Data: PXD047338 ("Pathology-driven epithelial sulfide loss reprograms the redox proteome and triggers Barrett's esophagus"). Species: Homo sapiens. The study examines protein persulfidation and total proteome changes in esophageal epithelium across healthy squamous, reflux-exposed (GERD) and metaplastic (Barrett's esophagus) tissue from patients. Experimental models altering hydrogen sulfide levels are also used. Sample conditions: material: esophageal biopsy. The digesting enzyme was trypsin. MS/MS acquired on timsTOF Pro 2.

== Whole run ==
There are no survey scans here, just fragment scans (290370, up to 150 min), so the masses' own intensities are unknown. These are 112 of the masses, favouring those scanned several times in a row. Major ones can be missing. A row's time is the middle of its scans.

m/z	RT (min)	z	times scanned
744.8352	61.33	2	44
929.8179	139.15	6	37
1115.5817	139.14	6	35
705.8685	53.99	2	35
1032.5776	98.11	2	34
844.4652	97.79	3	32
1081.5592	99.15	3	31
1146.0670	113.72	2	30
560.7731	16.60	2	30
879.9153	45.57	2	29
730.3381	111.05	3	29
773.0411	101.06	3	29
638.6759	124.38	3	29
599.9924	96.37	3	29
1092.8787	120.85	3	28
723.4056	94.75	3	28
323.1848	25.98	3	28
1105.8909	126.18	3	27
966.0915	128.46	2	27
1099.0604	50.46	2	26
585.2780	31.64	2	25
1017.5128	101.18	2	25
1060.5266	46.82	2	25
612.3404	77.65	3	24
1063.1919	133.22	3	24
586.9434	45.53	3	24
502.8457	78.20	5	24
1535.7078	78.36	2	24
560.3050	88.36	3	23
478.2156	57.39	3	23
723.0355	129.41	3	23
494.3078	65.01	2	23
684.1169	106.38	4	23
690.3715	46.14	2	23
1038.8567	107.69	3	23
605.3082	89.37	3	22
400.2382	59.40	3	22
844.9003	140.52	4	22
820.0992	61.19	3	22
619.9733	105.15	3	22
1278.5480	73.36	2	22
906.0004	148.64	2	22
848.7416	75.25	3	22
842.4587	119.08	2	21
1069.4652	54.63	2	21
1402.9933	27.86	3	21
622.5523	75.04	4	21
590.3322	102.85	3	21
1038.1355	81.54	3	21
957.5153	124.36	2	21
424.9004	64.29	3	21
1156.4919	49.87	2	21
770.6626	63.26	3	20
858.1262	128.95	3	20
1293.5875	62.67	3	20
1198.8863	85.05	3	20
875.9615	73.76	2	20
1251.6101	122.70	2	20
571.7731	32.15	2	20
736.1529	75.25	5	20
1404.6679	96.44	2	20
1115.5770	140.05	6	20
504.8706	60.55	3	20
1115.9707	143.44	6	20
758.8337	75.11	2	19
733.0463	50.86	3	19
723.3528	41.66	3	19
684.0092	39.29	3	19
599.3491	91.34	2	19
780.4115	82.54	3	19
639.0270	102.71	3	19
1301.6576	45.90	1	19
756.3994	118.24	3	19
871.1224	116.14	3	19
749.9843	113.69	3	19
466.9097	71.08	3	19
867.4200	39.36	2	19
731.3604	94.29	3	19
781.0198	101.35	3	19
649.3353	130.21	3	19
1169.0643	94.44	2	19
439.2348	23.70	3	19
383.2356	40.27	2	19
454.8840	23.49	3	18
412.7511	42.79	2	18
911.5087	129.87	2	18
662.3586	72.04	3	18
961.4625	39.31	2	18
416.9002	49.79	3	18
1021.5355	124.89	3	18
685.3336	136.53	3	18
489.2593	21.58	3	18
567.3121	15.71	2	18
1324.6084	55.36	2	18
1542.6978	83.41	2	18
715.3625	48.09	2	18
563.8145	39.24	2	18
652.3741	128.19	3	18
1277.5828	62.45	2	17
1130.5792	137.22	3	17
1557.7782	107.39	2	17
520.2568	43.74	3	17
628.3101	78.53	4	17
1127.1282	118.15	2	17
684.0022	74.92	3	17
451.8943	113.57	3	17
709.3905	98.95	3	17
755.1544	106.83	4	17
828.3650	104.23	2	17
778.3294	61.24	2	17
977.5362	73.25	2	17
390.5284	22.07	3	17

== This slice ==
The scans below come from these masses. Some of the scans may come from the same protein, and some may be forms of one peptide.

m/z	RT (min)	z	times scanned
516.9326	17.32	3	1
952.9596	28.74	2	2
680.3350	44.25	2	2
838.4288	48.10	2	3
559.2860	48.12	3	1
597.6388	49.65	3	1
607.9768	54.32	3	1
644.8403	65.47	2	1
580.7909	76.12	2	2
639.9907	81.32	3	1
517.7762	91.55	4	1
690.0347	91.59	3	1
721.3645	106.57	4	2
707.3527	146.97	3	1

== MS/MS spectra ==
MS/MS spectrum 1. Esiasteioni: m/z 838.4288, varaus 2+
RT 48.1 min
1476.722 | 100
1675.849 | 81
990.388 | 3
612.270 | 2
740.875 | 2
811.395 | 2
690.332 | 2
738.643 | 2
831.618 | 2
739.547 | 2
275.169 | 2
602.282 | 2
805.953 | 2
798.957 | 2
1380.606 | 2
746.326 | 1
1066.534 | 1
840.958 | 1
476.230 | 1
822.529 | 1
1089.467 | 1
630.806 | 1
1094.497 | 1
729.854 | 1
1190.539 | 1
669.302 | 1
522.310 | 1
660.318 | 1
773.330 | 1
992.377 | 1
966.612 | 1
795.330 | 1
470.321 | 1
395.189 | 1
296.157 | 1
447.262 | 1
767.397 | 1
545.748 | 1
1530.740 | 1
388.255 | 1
Fragment annotation: 275.169 y2 +QK, 388.255 y3 +L, 1066.534 y9, 690.332 y12^2 +PSE, 1476.722 y13 +P, 729.854 y13-18^2, 1675.849 precursor
Candidate sequences:
* AKPPSEAEYTDVLQK, 90%
Source protein: Epidermal growth factor receptor kinase substrate 8-like protein 1 (EPS8L1, Q8TE68)

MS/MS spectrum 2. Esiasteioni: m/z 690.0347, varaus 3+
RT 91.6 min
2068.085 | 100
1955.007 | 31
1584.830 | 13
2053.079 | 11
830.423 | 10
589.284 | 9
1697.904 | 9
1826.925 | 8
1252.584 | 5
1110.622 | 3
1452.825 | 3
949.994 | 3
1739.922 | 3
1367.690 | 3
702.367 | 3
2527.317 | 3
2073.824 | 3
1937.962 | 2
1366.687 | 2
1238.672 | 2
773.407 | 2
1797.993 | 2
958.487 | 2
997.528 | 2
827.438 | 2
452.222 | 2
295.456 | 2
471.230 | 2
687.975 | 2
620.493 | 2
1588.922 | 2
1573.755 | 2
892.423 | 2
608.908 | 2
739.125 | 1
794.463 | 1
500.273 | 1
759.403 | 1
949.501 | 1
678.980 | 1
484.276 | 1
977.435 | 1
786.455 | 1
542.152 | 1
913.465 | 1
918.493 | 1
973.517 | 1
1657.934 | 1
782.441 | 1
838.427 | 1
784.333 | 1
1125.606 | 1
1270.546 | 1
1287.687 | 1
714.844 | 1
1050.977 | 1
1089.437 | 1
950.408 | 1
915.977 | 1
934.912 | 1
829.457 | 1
Fragment annotation: 452.222 y3 +NYR, 589.284 y4 +H, 702.367 y5 +L, 773.407 y6 +A, 830.423 y7 +G, 958.487 y8 +Q, 1584.830 y13, 1697.904 y14 +L, 1826.925 y15 +E, 949.501 y16^2 +A, 1955.007 y17 +G, 484.276 b5, 997.528 b9, 1110.622 b10 +I, 1238.672 b11 +Q, 471.230 y8-17^2, 1937.962 y17-17, 2068.085 precursor
Candidate sequences:
* LGAELIREDIQGALHNYR, 99%
Source protein: Epidermal growth factor receptor kinase substrate 8-like protein 1 (EPS8L1, Q8TE68)

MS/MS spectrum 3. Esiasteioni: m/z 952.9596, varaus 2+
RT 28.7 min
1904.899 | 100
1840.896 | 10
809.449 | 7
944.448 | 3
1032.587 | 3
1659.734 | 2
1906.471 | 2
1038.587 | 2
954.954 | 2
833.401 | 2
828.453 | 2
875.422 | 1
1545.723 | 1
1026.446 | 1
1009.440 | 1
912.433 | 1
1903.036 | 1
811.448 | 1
Fragment annotation: 828.453 y7, 1659.734 b15, 944.448 precursor-17^2, 1904.899 precursor
Candidate sequences:
* VGM(ox)VETNSQDRPVDDVK, 60%
Source protein: Peptidyl-prolyl cis-trans isomerase-like 1 (PPIL1, Q9Y3C6), if the peptide is right

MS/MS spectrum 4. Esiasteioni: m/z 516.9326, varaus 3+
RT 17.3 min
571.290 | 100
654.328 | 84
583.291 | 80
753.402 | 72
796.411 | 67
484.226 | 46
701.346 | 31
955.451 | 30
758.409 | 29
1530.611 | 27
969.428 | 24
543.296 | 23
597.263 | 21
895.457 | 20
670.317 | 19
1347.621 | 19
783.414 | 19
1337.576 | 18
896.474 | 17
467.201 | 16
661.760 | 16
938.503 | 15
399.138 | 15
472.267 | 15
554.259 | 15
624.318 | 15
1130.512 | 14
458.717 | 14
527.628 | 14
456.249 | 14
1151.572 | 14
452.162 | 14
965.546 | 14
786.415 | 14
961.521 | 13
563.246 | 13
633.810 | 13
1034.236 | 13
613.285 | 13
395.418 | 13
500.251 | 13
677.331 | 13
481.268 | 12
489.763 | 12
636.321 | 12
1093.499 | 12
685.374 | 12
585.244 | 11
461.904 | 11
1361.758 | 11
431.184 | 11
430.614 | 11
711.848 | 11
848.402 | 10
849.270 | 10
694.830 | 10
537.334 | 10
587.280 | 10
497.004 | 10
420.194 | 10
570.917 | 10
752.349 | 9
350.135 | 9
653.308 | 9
Fragment annotation: 484.226 y4, 583.291 y5 +V, 654.328 y6 +A, 753.402 y7 +V, 489.763 y9^2 +PQ, 500.251 b4, 571.290 b5 +A, 796.411 b7 +PQ, 895.457 b8 +V, 467.201 y4-17, 624.318 y12-17^2, 554.259 b5-17, 543.296 a5
Candidate sequences:
* RQQSAPQVAVN(deam)GHR, 80%
Source protein: Epidermal growth factor receptor kinase substrate 8-like protein 1 (EPS8L1, Q8TE68), if the peptide is right

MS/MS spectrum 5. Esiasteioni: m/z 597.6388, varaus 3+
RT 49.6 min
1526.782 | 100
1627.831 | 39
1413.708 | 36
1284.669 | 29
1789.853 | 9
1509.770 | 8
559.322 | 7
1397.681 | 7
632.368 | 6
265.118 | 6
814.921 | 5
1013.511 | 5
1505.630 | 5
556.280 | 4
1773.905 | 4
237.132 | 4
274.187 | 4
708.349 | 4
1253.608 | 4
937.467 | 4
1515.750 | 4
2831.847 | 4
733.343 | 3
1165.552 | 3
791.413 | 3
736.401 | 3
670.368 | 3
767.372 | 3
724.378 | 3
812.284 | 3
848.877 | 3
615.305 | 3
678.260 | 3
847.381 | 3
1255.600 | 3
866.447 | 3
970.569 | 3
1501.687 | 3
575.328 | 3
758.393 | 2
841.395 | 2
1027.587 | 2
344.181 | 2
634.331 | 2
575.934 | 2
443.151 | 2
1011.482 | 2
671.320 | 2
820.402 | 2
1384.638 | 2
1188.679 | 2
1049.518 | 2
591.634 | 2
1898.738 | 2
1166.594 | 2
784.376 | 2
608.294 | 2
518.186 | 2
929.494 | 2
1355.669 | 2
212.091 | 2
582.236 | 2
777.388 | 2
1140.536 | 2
Fragment annotation: 274.187 y2 +VR, 559.322 y5 +GID, 1284.669 y11, 1413.708 y12 +E, 1526.782 y13 +L, 1627.831 y14 +T, 265.118 b2 +YT, 608.294 b5 +LET, 1166.594 y10-17, 634.331 y11-17^2, 1509.770 y13-17, 591.634 precursor-18^3, 344.181 int. TLE
Candidate sequences:
* YTLETRPNQEGIDVR, 99%
Source protein: Insulin-degrading enzyme (IDE, P14735)

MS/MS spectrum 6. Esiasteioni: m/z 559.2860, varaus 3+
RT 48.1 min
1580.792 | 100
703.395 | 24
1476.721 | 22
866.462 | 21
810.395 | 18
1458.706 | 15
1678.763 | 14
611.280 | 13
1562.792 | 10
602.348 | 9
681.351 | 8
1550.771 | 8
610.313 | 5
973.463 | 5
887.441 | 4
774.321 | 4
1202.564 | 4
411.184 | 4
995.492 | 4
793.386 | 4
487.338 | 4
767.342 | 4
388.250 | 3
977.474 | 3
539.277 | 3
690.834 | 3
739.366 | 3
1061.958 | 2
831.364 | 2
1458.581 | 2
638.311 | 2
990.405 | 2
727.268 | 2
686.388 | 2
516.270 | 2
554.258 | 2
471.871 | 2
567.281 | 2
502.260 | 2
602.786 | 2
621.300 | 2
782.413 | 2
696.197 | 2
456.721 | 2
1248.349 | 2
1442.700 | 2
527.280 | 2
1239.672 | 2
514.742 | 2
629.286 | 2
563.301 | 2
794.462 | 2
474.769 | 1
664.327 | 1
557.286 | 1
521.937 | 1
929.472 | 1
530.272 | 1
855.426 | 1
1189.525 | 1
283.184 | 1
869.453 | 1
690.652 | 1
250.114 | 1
Fragment annotation: 388.250 y3 +LQK, 602.348 y5 +DV, 703.395 y6 +T, 866.462 y7 +Y, 995.492 y8 +E, 1476.721 y13, 610.313 b6, 681.351 b7 +A, 810.395 b8 +E, 973.463 b9 +Y, 1189.525 b11 +TD, 977.474 y8-18, 1458.706 y13-18, 664.327 b7-17, 793.386 b8-17, 411.184 int. PPSE
Candidate sequences:
* AKPPSEAEYTDVLQK, 99%
Source protein: Epidermal growth factor receptor kinase substrate 8-like protein 1 (EPS8L1, Q8TE68)

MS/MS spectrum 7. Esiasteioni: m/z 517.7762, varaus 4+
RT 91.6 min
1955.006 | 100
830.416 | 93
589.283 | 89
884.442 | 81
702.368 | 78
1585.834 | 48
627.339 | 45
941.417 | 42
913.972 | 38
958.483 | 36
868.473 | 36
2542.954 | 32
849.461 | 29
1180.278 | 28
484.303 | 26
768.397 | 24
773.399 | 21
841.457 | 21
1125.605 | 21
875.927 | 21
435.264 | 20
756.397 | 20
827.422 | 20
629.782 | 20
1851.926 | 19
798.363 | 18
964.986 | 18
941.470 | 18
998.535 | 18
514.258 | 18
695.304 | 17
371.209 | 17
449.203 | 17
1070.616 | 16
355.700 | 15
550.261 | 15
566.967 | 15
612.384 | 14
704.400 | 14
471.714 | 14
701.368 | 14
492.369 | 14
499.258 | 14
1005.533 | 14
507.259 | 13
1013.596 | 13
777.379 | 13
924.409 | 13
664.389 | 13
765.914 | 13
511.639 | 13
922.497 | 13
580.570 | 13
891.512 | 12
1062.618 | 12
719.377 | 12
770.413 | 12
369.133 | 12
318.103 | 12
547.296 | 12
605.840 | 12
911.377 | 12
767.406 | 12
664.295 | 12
Same neutral mass as scan 2, in a different charge state and at about the same time. Shared peaks include scan 2's y4, y5, y6, y7, y8 and y17.
Fragment annotation: 589.283 y4, 702.368 y5 +L, 773.399 y6 +A, 830.416 y7 +G, 958.483 y8 +Q, 849.461 y14^2, 913.972 y15^2 +E, 1955.006 y17 +GA, 941.470 y8-17, 547.296 b10-17^2, 514.258 int. IRED
Candidate sequences:
* LGAELIREDIQGALHNYR, 90%
Source protein: Epidermal growth factor receptor kinase substrate 8-like protein 1 (EPS8L1, Q8TE68)

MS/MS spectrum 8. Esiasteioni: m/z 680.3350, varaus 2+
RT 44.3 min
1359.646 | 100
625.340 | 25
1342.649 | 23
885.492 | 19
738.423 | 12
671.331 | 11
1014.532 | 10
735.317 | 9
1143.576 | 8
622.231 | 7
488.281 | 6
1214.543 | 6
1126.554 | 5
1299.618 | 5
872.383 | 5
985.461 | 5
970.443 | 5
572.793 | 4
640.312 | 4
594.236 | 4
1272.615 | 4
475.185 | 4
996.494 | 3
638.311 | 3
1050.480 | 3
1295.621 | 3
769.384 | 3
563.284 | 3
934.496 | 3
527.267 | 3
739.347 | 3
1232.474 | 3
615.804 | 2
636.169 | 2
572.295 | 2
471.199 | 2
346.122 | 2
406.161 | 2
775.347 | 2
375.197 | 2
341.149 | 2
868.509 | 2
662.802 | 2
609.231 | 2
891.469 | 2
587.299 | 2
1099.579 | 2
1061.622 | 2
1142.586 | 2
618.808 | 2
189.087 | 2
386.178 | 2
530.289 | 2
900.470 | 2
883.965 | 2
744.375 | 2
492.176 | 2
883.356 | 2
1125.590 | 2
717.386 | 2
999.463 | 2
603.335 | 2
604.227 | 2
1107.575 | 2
Fragment annotation: 375.197 y3 +NNK, 488.281 y4 +I, 625.340 y5 +H, 738.423 y6 +I, 885.492 y7 +F, 1014.532 y8 +E, 1143.576 y9 +E, 572.295 y9^2, 1272.615 y10 +E, 346.122 b3 +SEE, 622.231 b5 +EF, 735.317 b6 +I, 872.383 b7 +H, 985.461 b8 +I, 1126.554 y9-17, 563.284 y9-18^2, 604.227 b5-18, 189.087 a2, 594.236 a5, 1359.646 precursor, 406.161 int. EEF
Candidate sequences:
* SEEEFIHINNK, 99%
Source protein: Lysine--tRNA ligase (KARS1, Q15046)

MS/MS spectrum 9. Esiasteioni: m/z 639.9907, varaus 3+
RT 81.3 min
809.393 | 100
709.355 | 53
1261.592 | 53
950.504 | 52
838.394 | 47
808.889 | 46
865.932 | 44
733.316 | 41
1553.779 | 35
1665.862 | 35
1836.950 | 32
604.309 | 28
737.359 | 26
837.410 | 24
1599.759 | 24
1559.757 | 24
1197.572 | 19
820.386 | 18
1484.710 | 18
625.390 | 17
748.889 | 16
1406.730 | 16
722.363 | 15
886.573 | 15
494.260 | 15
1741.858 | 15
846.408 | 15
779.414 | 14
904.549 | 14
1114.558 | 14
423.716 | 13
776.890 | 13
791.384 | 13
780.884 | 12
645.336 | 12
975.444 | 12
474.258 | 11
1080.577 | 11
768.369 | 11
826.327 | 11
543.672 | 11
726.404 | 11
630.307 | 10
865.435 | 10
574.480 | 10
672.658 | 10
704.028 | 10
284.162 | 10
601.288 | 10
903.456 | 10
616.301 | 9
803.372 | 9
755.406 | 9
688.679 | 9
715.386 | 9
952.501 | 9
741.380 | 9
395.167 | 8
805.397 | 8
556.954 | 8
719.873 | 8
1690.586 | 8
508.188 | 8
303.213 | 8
Fragment annotation: 303.213 y2 +KR, 737.359 y6, 1114.558 y9 +YLT, 1261.592 y10 +M(ox), 1559.757 y13 +GQI, 808.889 y14^2 +G, 865.435 y15^2 +I, 820.386 y7-18, 1484.710 y12-18, 1599.759 y14-17, 776.890 y14-64^2, 1665.862 y15-64, 284.162 b3-18, 903.456 b9-64
Candidate sequences:
* STIGGQIM(ox)YLTGM(diox)VDKR, 90%
Source protein: Eukaryotic peptide chain release factor GTP-binding subunit ERF3A (GSPT1, P15170)

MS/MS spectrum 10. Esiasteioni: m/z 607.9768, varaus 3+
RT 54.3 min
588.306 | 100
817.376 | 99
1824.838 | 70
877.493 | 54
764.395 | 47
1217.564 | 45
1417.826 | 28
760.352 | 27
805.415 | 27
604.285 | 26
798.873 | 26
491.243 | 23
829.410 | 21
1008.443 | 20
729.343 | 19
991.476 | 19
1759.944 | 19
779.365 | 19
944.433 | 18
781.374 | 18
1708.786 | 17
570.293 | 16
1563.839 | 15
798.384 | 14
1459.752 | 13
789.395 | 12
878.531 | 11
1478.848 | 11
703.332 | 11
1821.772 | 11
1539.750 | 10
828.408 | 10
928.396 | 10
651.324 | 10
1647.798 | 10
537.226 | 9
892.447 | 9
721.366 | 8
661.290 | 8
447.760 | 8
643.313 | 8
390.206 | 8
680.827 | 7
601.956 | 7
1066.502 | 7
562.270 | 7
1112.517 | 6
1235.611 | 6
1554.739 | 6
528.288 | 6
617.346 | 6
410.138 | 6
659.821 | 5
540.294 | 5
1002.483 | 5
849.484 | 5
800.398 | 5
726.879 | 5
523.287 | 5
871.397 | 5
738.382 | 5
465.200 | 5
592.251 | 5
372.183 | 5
Fragment annotation: 390.206 y4, 588.306 y6 +PT, 703.332 y7 +D, 760.352 y8 +G, 817.376 y9 +G, 764.395 b6, 1647.798 b16, 570.293 y6-18, 928.396 y10-17, 1217.564 b11-17, 410.138 int. DFM(ox)
Candidate sequences:
* IIKDFM(ox)IQGGDPTGTGR, 99%
Source protein: Peptidyl-prolyl cis-trans isomerase-like 1 (PPIL1, Q9Y3C6)

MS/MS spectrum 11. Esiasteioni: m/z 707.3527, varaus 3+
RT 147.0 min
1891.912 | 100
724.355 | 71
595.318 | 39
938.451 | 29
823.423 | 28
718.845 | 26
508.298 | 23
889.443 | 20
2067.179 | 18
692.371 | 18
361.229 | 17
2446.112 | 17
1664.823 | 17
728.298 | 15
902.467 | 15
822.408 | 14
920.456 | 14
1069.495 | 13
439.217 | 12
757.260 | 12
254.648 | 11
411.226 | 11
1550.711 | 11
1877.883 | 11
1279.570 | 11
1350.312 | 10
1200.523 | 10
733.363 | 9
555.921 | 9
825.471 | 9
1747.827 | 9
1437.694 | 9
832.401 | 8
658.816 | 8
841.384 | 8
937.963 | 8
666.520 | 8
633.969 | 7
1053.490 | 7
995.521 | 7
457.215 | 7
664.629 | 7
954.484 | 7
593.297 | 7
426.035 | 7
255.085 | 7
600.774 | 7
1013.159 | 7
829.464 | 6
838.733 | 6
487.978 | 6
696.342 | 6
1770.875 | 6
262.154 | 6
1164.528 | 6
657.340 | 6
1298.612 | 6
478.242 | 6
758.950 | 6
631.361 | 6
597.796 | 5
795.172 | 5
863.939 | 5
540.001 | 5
Fragment annotation: 262.154 y2 +SR, 254.648 y4^2 +FV, 595.318 y5 +S, 724.355 y6 +E, 823.423 y7 +V, 938.451 y8 +D, 1053.490 y9 +D, 1200.523 y10 +F, 600.774 y10^2, 718.845 y12^2 +HV, 1550.711 y13 +N, 832.401 y14^2 +L, 1891.912 y16 +DI, 920.456 y8-18, 937.963 y16-17^2, 439.217 b4-18, 902.467 b8-18, 1279.570 b11-18
Candidate sequences:
* EVDILNHVFDDVESFVSR, 99%
Source protein: Epidermal growth factor receptor kinase substrate 8-like protein 1 (EPS8L1, Q8TE68)

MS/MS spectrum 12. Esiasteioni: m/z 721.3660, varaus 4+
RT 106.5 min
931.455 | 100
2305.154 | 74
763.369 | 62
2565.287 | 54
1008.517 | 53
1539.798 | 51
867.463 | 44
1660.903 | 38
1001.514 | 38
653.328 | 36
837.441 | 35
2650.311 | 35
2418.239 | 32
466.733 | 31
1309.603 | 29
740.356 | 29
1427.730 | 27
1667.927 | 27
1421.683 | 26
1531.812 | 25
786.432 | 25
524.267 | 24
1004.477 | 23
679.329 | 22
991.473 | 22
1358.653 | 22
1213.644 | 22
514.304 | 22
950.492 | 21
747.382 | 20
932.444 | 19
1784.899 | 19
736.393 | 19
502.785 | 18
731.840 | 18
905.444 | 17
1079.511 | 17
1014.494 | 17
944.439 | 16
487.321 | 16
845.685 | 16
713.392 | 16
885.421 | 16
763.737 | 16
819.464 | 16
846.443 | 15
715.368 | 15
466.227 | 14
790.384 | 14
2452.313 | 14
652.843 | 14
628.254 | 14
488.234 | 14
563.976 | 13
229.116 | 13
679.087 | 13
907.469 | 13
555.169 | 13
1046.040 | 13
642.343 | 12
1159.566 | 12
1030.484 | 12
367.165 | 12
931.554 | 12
Fragment annotation: 488.234 y4, 763.369 y6 +M(ox)K, 931.455 y8 +PA, 466.227 y8^2, 652.843 y11^2 +LLF, 1660.903 y14 +KEV, 1001.514 y17^2 +NNI, 2305.154 y20 +TDS, 2418.239 y21 +L, 2565.287 y22 +F, 740.356 b13^2, 846.443 b15^2 +VL, 731.840 b13-17^2, 837.441 b15-18^2
Candidate sequences:
* VAM(ox)FLTDSNNIKEVLLFPAM(ox)KPEDK, 90%
Source protein: Lysine--tRNA ligase (KARS1, Q15046)

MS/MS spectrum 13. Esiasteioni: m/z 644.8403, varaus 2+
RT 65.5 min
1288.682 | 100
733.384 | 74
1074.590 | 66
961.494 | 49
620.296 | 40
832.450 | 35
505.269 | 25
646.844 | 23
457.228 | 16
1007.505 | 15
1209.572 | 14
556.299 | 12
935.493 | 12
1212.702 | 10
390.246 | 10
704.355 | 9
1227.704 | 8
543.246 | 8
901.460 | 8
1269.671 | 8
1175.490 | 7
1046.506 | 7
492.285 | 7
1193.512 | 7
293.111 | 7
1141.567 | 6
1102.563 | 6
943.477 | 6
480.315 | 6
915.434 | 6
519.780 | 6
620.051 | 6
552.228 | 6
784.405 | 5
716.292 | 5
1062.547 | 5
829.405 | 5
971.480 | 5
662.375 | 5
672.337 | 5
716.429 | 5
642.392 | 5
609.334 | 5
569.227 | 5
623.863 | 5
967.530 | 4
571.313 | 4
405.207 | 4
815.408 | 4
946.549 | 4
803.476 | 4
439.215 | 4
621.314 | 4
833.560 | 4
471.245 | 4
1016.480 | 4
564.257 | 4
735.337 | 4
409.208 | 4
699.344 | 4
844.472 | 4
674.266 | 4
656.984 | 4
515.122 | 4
Fragment annotation: 390.246 y3 +SRK, 505.269 y4 +D, 620.296 y5 +D, 733.384 y6 +L, 832.450 y7 +V, 961.494 y8 +E, 1074.590 y9 +L, 457.228 b4, 556.299 b5 +V, 784.405 b7 +LD, 943.477 y8-18, 439.215 b4-18
Candidate sequences:
* DVLEVLDDSRK, 99%
Source protein: Epidermal growth factor receptor kinase substrate 8-like protein 1 (EPS8L1, Q8TE68)

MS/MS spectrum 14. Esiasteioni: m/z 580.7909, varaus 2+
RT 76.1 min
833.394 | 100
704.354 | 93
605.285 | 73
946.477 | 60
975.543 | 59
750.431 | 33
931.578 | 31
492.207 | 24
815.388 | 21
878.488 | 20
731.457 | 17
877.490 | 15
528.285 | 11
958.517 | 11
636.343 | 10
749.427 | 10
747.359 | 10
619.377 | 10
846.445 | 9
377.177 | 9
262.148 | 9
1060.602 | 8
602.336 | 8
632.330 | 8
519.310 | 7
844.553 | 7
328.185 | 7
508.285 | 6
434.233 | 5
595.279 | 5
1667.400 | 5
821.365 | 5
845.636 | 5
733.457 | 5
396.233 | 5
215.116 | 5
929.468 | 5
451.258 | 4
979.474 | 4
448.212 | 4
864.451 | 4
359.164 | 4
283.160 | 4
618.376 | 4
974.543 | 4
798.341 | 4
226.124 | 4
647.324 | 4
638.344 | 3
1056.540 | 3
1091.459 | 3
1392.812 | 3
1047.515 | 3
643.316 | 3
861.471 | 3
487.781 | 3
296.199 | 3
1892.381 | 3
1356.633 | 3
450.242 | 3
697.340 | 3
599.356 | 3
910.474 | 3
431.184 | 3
Relative to scan 13, this peptide measures about 128.10 Da lighter. Moved by the same mass: scan 13's y3 to 262.148 (y2 here), y4 to 377.177 (y3 here), y5 to 492.207 (y4 here), y6 to 605.285 (y5 here), y7 to 704.354 (y6 here).
Fragment annotation: 262.148 y2 +SR, 377.177 y3 +D, 492.207 y4 +D, 605.285 y5 +L, 704.354 y6 +V, 833.394 y7 +E, 946.477 y8 +L, 328.185 b3 +DVL, 359.164 y3-18, 815.388 y7-18
Candidate sequences:
* DVLEVLDDSR, 99%
Source protein: Epidermal growth factor receptor kinase substrate 8-like protein 1 (EPS8L1, Q8TE68)
Probably co-isolated: AIPQLQGYLR, 2+, precursor 579.83. Ions: 508.285 y4, 636.343 y5, 749.427 y6, 877.490 y7

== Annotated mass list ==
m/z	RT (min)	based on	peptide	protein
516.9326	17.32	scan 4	RQQSAPQVAVN(deam)GHR (uncertain)	EPS8L1, if the peptide is right
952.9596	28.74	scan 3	VGM(ox)VETNSQDRPVDDVK (uncertain)	PPIL1, if the peptide is right
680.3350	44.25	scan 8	SEEEFIHINNK	KARS1
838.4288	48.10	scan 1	AKPPSEAEYTDVLQK	EPS8L1
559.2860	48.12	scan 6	AKPPSEAEYTDVLQK	EPS8L1
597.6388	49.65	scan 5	YTLETRPNQEGIDVR	IDE
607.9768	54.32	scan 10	IIKDFM(ox)IQGGDPTGTGR	PPIL1
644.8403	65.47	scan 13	DVLEVLDDSRK	EPS8L1
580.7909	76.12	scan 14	DVLEVLDDSR	EPS8L1
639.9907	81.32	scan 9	STIGGQIM(ox)YLTGM(diox)VDKR	GSPT1
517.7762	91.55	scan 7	LGAELIREDIQGALHNYR	EPS8L1
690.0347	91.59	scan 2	LGAELIREDIQGALHNYR	EPS8L1
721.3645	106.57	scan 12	VAM(ox)FLTDSNNIKEVLLFPAM(ox)KPEDK	KARS1
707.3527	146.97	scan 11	EVDILNHVFDDVESFVSR	EPS8L1

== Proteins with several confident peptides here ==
- Scans 1, 2, 6, 7, 11, 13 and 14: 5 peptides of Epidermal growth factor receptor kinase substrate 8-like protein 1 (EPS8L1, Q8TE68). These scans cover residues 142-159, 257-274, 308-322 and 503-513 of its 723 residues. Scan 4 may belong here too.
- Scans 8 and 12: 2 peptides of Lysine--tRNA ligase (KARS1, Q15046). These scans cover residues 165-175 and 554-578 of its 597 residues.